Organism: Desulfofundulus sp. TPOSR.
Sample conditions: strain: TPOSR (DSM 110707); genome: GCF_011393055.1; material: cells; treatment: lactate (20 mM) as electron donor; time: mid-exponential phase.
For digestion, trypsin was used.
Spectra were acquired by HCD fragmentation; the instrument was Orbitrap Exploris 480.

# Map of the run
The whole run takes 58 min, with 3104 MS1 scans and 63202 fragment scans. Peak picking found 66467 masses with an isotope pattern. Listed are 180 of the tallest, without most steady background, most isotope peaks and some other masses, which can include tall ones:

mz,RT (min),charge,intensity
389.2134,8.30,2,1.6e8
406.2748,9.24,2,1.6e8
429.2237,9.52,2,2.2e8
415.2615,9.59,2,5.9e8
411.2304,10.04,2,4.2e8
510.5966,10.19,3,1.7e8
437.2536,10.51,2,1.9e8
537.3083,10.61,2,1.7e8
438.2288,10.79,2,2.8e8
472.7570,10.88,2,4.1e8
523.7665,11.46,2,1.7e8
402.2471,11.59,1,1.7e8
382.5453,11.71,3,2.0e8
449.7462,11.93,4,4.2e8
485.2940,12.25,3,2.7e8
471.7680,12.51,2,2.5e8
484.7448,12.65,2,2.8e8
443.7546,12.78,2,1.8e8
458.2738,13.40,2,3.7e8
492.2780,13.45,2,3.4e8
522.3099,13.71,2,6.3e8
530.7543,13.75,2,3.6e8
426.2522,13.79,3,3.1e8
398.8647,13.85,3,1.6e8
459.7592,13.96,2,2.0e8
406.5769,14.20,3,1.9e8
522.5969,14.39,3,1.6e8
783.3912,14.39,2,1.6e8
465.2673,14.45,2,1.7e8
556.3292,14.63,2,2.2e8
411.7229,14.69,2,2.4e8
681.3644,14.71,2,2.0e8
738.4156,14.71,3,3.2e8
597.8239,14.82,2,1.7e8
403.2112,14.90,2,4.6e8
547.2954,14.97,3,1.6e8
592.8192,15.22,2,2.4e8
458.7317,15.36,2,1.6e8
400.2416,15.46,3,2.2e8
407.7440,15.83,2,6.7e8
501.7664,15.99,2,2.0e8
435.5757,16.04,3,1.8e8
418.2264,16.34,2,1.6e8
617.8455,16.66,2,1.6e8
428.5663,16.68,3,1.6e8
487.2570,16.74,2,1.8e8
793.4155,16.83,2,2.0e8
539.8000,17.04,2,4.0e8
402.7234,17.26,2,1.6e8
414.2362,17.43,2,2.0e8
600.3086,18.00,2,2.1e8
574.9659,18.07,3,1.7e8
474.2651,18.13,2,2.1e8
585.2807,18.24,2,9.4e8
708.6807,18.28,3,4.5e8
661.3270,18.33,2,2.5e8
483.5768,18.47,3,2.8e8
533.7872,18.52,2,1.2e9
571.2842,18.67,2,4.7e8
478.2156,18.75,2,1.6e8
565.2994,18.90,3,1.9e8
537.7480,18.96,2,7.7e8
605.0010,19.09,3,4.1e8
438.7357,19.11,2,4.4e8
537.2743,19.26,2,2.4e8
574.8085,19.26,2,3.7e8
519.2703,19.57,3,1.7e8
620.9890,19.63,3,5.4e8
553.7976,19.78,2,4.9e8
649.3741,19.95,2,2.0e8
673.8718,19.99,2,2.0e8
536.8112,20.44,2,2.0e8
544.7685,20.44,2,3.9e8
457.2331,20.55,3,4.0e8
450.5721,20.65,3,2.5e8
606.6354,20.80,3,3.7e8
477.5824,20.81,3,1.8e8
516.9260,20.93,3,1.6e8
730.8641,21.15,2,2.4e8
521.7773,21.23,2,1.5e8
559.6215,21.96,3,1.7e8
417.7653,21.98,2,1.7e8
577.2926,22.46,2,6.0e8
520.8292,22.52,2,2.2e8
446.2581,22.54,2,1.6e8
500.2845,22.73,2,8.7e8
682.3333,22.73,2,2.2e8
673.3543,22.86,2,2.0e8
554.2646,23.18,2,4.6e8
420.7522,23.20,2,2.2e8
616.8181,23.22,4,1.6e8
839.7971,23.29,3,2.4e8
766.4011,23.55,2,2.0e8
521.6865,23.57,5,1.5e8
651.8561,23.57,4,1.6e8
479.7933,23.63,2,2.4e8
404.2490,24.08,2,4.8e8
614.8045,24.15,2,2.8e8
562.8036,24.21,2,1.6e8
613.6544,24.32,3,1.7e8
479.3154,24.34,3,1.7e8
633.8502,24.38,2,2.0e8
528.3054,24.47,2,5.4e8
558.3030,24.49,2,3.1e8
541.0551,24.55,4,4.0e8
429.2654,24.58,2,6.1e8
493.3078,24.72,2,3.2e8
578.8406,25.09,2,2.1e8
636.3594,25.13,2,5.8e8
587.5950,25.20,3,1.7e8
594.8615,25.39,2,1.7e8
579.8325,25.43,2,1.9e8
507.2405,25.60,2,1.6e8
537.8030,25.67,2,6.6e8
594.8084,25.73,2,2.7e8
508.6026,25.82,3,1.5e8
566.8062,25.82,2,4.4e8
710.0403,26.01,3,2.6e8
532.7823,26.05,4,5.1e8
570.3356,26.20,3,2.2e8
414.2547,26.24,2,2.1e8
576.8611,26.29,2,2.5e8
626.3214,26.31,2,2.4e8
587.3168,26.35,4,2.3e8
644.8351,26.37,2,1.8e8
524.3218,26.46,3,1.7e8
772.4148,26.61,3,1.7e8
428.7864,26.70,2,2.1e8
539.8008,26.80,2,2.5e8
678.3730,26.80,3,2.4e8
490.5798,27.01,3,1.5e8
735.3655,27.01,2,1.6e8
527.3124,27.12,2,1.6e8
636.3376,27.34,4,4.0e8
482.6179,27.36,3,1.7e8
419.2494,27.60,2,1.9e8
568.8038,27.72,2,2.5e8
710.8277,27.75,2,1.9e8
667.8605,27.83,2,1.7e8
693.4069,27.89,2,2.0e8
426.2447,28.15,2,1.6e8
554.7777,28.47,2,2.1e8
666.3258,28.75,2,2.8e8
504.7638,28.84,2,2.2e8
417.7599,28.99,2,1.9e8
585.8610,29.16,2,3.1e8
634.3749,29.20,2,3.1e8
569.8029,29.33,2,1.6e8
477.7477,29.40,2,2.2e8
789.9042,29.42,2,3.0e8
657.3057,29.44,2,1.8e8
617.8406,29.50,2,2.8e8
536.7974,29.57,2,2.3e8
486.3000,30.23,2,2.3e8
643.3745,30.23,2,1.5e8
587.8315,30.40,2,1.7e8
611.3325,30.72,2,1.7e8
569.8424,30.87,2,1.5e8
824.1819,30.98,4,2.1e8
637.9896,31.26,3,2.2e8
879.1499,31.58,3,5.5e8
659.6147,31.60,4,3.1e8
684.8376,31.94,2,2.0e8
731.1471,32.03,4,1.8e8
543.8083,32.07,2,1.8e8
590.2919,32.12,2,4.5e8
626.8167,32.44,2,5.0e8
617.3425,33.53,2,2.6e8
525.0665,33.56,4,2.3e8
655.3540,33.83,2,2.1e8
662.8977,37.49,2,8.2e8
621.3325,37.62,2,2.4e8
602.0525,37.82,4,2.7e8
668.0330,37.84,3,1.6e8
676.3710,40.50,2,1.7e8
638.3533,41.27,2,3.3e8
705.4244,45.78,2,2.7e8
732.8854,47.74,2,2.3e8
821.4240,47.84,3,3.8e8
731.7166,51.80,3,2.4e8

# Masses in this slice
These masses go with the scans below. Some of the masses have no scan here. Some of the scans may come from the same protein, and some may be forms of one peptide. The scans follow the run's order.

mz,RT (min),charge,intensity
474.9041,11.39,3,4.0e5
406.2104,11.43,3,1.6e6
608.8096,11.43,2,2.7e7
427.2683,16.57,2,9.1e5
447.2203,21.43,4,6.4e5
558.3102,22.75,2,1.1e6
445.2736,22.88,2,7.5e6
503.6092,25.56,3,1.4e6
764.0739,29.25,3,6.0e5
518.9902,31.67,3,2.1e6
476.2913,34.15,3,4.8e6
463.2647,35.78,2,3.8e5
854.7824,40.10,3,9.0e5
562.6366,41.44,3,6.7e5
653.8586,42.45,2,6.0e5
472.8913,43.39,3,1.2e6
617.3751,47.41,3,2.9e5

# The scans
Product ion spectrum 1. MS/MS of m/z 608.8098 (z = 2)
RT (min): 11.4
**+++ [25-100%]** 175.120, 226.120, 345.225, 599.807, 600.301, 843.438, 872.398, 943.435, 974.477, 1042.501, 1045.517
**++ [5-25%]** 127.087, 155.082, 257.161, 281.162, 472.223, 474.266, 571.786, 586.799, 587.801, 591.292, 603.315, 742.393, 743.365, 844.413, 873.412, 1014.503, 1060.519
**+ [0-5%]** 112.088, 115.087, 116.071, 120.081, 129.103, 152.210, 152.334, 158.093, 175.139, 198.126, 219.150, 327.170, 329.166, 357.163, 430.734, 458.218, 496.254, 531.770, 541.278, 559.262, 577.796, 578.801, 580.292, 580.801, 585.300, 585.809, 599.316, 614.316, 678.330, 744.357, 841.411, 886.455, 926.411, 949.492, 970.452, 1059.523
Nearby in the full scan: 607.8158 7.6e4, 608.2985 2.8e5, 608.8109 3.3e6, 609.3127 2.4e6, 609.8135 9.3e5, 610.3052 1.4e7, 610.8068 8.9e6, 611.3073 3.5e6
Peak labels: 175.120 = y1, 345.225 = y3, 474.266 = y4, 603.315 = y5, 430.734 = y7 2+, 496.254 = y8 2+, 531.770 = y9 2+, 580.292 = y10 2+, 155.082 = b2, 226.120 = b3, 357.163 = b4, 614.316 = b6, 743.365 = b7, 872.398 = b8, 943.435 = b9, 472.223 = b9 2+, 1042.501 = b10, 158.093 = y1-NH3, 257.161 = y2-NH3, 585.300 = y5-H2O, 742.393 = y6-NH3, 843.438 = y7-NH3, 974.477 = y8-NH3, 1045.517 = y9-NH3, 571.786 = y10-NH3 2+, 926.411 = b9-NH3, 127.087 = a2, 198.126 = a3, 329.166 = a4, 1014.503 = a10, 599.807 = prec-H2O 2+, 600.301 = prec-NH3 2+, 112.088 = R-NH3 immonium
Interpretation: GPAMTREEAVR, 99%
Protein: Nicotinate-nucleotide--dimethylbenzimidazole phosphoribosyltransferase (cobT, A0A1M6EZJ1, Desulfofundulus thermosubterraneus)

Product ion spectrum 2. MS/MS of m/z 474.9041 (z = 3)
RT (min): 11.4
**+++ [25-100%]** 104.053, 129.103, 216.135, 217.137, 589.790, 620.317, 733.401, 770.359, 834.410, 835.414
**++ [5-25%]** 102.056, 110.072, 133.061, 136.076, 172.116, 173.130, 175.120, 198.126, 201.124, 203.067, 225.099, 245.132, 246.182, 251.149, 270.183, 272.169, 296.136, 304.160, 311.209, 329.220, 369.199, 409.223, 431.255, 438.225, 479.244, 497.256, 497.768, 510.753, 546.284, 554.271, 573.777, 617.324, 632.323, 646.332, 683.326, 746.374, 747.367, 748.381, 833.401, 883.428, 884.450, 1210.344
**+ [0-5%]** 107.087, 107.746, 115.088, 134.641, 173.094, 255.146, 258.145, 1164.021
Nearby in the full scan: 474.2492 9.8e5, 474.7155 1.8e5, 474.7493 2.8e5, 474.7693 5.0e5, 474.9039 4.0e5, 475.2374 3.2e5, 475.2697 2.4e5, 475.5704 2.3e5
Peak labels: 175.120 = y1, 369.199 = y3, 497.256 = y4, 683.326 = y6, 770.359 = y7, 883.428 = y8, 510.753 = y9 2+, 554.271 = y10 2+, 589.790 = y11 2+, 646.332 = y12 2+, 245.132 = b2, 217.137 = a2, 258.145 = int. LSG, 296.136 = int. ASH, 409.223 = int. IASH, 102.056 = E immonium, 104.053 = M immonium, 110.072 = H immonium
Interpretation: MIASHLSGEQGHR, 99%
Protein: Nicotinate-nucleotide--dimethylbenzimidazole phosphoribosyltransferase (cobT, A0A1M6EZJ1, Desulfofundulus thermosubterraneus)

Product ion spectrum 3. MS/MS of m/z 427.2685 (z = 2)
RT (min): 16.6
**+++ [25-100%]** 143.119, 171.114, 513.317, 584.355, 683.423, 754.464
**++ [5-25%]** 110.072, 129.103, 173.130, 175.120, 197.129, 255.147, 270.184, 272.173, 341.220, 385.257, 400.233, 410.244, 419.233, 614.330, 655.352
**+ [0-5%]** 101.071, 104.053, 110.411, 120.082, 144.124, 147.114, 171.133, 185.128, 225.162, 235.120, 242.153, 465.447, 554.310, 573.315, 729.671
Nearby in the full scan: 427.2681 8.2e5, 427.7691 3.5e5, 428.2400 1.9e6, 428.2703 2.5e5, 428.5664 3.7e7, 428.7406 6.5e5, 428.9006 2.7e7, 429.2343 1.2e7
Peak labels: 175.120 = y1, 272.173 = y2, 400.233 = y3, 513.317 = y4, 584.355 = y5, 683.423 = y6, 754.464 = y7, 171.114 = b2, 270.184 = b3, 341.220 = b4, 255.147 = y2-NH3, 143.119 = a2, 185.128 = int. AL, 242.153 = int. LQ, 410.244 = int. ALQP, 101.071 = Q immonium, 144.124 = a2 isotope
Interpretation: VAVALQPR, 99%
Protein: Nicotinate-nucleotide--dimethylbenzimidazole phosphoribosyltransferase (cobT, A0A1M6EZJ1, Desulfofundulus thermosubterraneus)

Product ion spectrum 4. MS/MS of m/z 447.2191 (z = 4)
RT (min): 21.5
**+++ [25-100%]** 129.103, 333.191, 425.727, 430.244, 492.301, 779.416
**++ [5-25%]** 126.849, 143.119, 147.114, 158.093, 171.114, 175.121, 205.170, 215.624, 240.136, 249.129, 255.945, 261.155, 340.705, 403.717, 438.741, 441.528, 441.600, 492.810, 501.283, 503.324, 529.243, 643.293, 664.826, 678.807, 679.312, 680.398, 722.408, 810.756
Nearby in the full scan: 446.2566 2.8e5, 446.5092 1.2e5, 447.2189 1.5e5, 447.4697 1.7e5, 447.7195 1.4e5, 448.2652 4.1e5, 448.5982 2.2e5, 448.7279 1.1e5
Peak labels: 175.121 = y1, 333.191 = y3, 430.244 = y4, 215.624 = y4 2+, 501.283 = y5, 529.243 = b9 2+, 643.293 = b11 2+, 678.807 = b12 2+, 158.093 = a2, 240.136 = int. APA, 679.312 = b12 2+ isotope
Interpretation: NANTVYLDKVEAPASR with a calcium ion in place of two protons (+37.947 Da) (unlocalised), 40%
Protein: Small ribosomal subunit protein uS8 (rpsH, A0A1M6G948, Desulfofundulus thermosubterraneus), if the peptide is right

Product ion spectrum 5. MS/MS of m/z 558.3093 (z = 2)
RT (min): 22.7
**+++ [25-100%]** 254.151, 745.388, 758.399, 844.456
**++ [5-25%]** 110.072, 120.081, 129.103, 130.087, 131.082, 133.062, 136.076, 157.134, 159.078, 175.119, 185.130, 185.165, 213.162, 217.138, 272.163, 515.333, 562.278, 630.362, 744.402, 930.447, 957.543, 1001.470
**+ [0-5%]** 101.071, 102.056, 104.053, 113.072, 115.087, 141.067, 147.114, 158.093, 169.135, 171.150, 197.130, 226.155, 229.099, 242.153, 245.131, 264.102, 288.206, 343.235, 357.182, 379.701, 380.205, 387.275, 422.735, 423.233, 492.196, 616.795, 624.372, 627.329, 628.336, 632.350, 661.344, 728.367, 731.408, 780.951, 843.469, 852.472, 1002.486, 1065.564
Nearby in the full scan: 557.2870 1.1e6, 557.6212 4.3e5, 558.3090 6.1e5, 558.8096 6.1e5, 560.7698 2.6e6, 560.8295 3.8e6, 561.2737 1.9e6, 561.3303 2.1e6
Peak labels: 175.119 = y1, 288.206 = y2, 387.275 = y3, 745.388 = y6, 844.456 = y7, 422.735 = y7 2+, 957.543 = y8, 159.078 = b2, 272.163 = b3, 158.093 = y1-NH3, 728.367 = y6-NH3, 141.067 = b2-H2O, 254.151 = b3-H2O, 131.082 = a2, 185.165 = int. LV-CO, 213.162 = int. LV, 102.056 = E immonium
Interpretation: GTLVNDEVLR, 85%
Protein: Nicotinate-nucleotide--dimethylbenzimidazole phosphoribosyltransferase (cobT, A0A1M6EZJ1, Desulfofundulus thermosubterraneus) (or a close relative)

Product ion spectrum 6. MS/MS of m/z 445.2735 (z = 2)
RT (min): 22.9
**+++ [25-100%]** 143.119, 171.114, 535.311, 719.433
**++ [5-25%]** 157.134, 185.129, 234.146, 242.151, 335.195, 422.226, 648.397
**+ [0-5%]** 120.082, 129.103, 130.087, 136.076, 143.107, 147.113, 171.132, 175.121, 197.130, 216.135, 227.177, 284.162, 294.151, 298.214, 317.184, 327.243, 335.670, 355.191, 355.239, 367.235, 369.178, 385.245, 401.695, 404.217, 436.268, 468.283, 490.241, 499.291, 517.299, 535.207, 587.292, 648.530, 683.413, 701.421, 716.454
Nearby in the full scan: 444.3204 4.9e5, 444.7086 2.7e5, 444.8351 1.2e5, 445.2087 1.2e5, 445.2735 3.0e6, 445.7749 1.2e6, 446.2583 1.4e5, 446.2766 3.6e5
Peak labels: 147.113 = y1, 234.146 = y2, 335.195 = y3, 422.226 = y4, 535.311 = y5, 648.397 = y6, 719.433 = y7, 171.114 = b2, 242.151 = b3, 355.239 = b4, 129.103 = y1-H2O, 130.087 = y1-NH3, 216.135 = y2-H2O, 317.184 = y3-H2O, 404.217 = y4-H2O, 517.299 = y5-H2O, 701.421 = y7-H2O, 143.119 = a2, 327.243 = a4, 436.268 = prec-H2O 2+, 157.134 = int. IA-CO, 185.129 = int. IA, 227.177 = int. IL, 298.214 = int. IAI, 385.245 = int. AILS
Interpretation: GIAILSTSK, 99%
Protein: Small ribosomal subunit protein uS8 (rpsH, A0A1M6G948, Desulfofundulus thermosubterraneus)

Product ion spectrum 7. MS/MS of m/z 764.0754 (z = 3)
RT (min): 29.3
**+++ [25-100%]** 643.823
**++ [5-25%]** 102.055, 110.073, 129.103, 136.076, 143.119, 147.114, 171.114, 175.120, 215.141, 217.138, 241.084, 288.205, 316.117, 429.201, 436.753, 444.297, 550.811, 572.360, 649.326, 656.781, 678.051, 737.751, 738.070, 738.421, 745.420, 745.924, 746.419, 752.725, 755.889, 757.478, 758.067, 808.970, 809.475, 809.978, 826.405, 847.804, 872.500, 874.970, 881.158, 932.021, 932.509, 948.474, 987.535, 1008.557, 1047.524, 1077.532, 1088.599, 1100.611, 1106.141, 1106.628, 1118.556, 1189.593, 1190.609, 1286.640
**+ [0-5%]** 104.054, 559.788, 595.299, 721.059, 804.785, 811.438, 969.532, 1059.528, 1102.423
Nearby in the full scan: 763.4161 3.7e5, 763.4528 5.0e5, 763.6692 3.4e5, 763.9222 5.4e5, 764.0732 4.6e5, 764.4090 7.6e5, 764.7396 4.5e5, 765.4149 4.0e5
Peak labels: 175.120 = y1, 288.205 = y2, 444.297 = y4, 572.360 = y5, 757.478 = y7, 872.500 = y8, 436.753 = y8 2+, 1100.611 = y10, 550.811 = y10 2+, 874.970 = y15 2+, 721.059 = y19 3+, 316.117 = b3, 429.201 = b4, 948.474 = b8, 1190.609 = b10, 241.084 = b2-H2O, 102.055 = a1, 758.067 = prec-H2O 3+, 136.076 = Y immonium
Interpretation: EEGLIKDYE(+14.02)VVEDGKQGVIR, 60%; alternatively EEGLIKD(+14.02)YEVVEDGKQGVIR, 20%
The peaks do not settle the modification site.
Protein: a variant or close relative of Small ribosomal subunit protein uS8 (rpsH, A0A1M6G948, Desulfofundulus thermosubterraneus), if the peptide is right

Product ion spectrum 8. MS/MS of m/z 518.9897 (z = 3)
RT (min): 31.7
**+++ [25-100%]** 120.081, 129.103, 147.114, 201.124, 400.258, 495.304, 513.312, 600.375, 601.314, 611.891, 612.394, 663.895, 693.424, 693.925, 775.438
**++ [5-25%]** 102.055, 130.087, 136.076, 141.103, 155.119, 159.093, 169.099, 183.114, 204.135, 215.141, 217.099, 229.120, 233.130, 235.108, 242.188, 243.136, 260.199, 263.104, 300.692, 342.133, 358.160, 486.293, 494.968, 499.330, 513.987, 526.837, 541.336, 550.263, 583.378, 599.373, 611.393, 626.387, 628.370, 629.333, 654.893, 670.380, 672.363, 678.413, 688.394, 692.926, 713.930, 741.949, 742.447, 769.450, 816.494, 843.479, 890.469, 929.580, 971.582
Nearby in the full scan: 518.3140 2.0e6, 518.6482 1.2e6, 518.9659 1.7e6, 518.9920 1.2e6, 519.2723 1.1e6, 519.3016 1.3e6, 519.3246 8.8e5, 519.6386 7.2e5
Peak labels: nothing assigned
Interpretation: unidentified

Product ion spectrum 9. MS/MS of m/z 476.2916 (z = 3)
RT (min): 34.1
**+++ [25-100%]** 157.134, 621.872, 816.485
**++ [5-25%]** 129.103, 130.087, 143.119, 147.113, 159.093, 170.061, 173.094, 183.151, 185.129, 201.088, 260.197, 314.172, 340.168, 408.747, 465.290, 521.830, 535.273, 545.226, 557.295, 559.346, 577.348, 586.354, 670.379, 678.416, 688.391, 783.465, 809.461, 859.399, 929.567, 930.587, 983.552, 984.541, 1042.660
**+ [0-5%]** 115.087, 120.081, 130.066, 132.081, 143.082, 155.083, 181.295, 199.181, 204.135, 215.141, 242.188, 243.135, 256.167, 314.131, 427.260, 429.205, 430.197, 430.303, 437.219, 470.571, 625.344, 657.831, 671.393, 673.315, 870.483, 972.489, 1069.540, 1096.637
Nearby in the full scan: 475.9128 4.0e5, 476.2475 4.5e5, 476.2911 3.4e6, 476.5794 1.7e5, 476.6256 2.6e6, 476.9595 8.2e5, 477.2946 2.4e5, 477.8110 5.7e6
Peak labels: nothing assigned
Interpretation: no peptide assigned

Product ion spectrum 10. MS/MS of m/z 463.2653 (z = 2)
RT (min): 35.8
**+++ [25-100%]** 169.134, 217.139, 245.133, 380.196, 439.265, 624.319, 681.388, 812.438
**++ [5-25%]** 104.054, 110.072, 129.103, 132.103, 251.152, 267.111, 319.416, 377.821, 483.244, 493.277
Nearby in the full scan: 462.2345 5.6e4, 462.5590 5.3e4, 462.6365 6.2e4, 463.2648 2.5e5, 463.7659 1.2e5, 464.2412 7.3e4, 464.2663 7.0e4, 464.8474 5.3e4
Peak labels: 132.103 = y1, 439.265 = y4, 681.388 = y6, 812.438 = y7, 245.133 = b2, 624.319 = b5, 217.139 = a2, 251.152 = int. HL, 267.111 = int. EH, 380.196 = int. LEH, 493.277 = int. LEHL, 104.054 = M immonium, 110.072 = H immonium
Interpretation: LMLEHLGL, 99%
Protein: Nicotinate-nucleotide--dimethylbenzimidazole phosphoribosyltransferase (cobT, A0A1M6EZJ1, Desulfofundulus thermosubterraneus)

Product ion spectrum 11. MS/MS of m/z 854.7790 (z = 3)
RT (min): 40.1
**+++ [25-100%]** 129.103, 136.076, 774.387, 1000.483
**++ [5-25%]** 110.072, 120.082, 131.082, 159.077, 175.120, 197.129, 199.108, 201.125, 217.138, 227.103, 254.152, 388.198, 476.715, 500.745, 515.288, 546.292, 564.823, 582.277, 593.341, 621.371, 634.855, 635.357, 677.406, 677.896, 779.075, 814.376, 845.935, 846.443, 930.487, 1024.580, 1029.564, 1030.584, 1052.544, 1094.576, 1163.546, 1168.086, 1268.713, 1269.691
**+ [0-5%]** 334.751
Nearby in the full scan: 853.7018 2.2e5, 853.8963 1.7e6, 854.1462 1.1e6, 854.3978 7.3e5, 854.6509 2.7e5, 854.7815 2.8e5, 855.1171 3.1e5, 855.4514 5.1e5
Peak labels: 546.292 = y5, 774.387 = y7, 1000.483 = y9, 500.745 = y9 2+, 1163.546 = y10, 582.277 = y10 2+, 1029.564 = b9, 515.288 = b9 2+, 564.823 = b10 2+, 129.103 = y1-H2O, 1269.691 = b12-NH3, 634.855 = b12-H2O 2+, 217.138 = a2, 131.082 = int. GT-CO, 159.077 = int. GT, 199.108 = int. PE-CO, 227.103 = int. PE, 136.076 = Y immonium, 635.357 = b12-H2O 2+ isotope
Interpretation: MLLEKTIAEVGTLYPEPMAEAQK, 90%
Protein: Nicotinate-nucleotide--dimethylbenzimidazole phosphoribosyltransferase (cobT, A0A1M6EZJ1, Desulfofundulus thermosubterraneus)

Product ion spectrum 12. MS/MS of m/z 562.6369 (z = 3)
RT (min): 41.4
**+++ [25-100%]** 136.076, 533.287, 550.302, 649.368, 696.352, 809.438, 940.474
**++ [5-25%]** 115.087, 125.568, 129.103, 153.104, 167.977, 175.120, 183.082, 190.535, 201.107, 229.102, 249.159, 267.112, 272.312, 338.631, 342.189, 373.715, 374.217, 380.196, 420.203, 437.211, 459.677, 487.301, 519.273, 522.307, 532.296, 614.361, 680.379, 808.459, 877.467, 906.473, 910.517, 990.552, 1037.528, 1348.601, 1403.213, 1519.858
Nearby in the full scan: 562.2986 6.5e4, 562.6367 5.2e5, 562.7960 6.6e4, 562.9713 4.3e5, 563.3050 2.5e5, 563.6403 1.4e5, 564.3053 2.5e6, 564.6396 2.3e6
Peak labels: 175.120 = y1, 420.203 = y3, 533.287 = y4, 696.352 = y5, 809.438 = y6, 940.474 = y7, 1037.528 = y8, 519.273 = y8 2+, 267.112 = b2, 380.196 = b3, 437.211 = b4, 550.302 = b5, 649.368 = b6, 373.715 = b7 2+, 877.467 = b8, 990.552 = b9, 532.296 = b5-H2O, 522.307 = a5, 201.107 = int. PM-CO, 229.102 = int. PM, 342.189 = int. PML, 136.076 = Y immonium
Interpretation: EHLGLVPMLYLNMR, 98%
Protein: Nicotinate-nucleotide--dimethylbenzimidazole phosphoribosyltransferase (cobT, A0A1M6EZJ1, Desulfofundulus thermosubterraneus)

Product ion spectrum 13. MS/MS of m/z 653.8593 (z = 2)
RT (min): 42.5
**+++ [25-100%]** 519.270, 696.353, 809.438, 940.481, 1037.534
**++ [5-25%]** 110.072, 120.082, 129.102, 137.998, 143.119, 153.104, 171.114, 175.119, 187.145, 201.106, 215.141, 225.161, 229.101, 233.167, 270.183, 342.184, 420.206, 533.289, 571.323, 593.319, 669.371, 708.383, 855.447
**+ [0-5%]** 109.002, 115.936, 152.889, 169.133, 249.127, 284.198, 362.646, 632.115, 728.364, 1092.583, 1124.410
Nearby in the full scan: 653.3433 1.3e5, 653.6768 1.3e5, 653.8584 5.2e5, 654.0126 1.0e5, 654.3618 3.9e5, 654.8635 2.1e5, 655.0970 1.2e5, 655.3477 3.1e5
Against scan 12, the neutral mass is about 379.18 Da lighter. Recurring here: that scan's y1, y3, y4, y5, y6, y7, y8 and y8 2+. Moved by the same mass: that scan's b5 to 171.114 (b2 here), b6 to 270.183 (b3 here).
Peak labels: 175.119 = y1, 420.206 = y3, 533.289 = y4, 696.353 = y5, 809.438 = y6, 940.481 = y7, 1037.534 = y8, 519.270 = y8 2+, 171.114 = b2, 270.183 = b3, 153.104 = b2-H2O, 143.119 = a2, 201.106 = int. PM-CO, 229.101 = int. PM, 342.184 = int. PML
Interpretation: GLVPMLYLNMR, 99%
Protein: Nicotinate-nucleotide--dimethylbenzimidazole phosphoribosyltransferase (cobT, A0A1M6EZJ1, Desulfofundulus thermosubterraneus)

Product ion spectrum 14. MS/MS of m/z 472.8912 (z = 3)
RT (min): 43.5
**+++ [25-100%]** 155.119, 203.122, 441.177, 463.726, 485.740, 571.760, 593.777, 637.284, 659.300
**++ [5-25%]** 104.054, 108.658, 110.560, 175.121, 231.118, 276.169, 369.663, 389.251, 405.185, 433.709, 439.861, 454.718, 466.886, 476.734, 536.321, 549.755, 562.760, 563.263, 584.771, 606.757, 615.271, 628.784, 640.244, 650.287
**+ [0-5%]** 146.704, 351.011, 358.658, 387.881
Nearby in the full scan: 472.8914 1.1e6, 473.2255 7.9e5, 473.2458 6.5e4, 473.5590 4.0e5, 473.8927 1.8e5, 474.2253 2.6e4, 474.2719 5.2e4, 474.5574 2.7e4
Peak labels: 175.121 = y1, 276.169 = y2, 389.251 = y3, 536.321 = y4, 485.740 = y8 2+, 593.777 = y10 2+, 659.300 = y11 2+, 231.118 = b2, 476.734 = y8-H2O 2+, 584.771 = y10-H2O 2+, 650.287 = y11-H2O 2+, 203.122 = a2, 466.886 = prec-H2O 3+, 104.054 = M immonium
Interpretation: VMTDPIADFLTR plus a calcium ion in place of two protons (+37.947 Da), site not determined, 90%
Protein: Small ribosomal subunit protein uS8 (rpsH, A0A1M6G948, Desulfofundulus thermosubterraneus)

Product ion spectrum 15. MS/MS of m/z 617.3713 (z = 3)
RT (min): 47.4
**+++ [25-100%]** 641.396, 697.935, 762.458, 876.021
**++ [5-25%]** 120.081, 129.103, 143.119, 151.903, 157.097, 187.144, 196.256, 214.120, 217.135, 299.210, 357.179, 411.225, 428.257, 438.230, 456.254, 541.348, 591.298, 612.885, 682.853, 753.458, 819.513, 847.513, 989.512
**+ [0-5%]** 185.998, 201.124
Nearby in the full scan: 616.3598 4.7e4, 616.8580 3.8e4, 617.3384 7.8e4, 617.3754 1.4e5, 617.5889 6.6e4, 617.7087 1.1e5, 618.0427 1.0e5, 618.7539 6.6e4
Peak labels: 612.885 = y13 2+, 641.396 = y14 2+, 697.935 = y15 2+, 762.458 = y16 2+, 847.513 = y18 2+, 876.021 = y19 2+, 157.097 = b2, 214.120 = b3, 456.254 = b5, 753.458 = y16-H2O 2+, 438.230 = b5-H2O, 129.103 = a2, 428.257 = a5, 357.179 = int. GGLE
Interpretation: VGGLEIGGLAGVILGAAARR, 90%
Protein: Nicotinate-nucleotide--dimethylbenzimidazole phosphoribosyltransferase (cobT, A0A1M6EZJ1, Desulfofundulus thermosubterraneus)

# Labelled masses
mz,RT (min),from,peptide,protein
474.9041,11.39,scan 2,MIASHLSGEQGHR,cobT
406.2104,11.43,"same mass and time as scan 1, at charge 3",GPAMTREEAVR,cobT
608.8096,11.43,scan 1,GPAMTREEAVR,cobT
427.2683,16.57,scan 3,VAVALQPR,cobT
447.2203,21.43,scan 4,"NANTVYLDKVEAPASR, carrying a calcium ion in place of two protons (+37.947 Da) at an undetermined site (only a guess)","rpsH, if the peptide is right"
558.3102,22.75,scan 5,GTLVNDEVLR,cobT (or a close relative)
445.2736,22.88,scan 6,GIAILSTSK,rpsH
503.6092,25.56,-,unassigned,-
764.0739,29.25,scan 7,EEGLIKDYE(+14.02)VVEDGKQGVIR (uncertain),"a variant or close relative of rpsH, if the peptide is right"
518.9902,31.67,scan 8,unassigned,-
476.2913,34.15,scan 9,unassigned,-
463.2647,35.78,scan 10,LMLEHLGL,cobT
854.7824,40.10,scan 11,MLLEKTIAEVGTLYPEPMAEAQK,cobT
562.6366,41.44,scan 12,EHLGLVPMLYLNMR,cobT
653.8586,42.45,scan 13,GLVPMLYLNMR,cobT
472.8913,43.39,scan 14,VMTDPIADFLTR with a calcium ion in place of two protons (+37.947 Da); the site is not settled,rpsH
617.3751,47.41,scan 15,VGGLEIGGLAGVILGAAARR,cobT

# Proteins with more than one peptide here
- Scans 1, 2, 3, 5, 10, 11, 12, 13 and 15: 9 peptides of Nicotinate-nucleotide--dimethylbenzimidazole phosphoribosyltransferase (cobT, A0A1M6EZJ1, Desulfofundulus thermosubterraneus). These scans cover residues 1-23, 139-149, 201-210, 237-256, 272-279 and 284-313 of its 355 residues. 1 of the peptides could also come from a close relative.
- Scans 6 and 14: 2 peptides of Small ribosomal subunit protein uS8 (rpsH, A0A1M6G948, Desulfofundulus thermosubterraneus). These scans cover residues 2-13 and 102-110 of its 132 residues. Scans 4 and 7 may belong here too.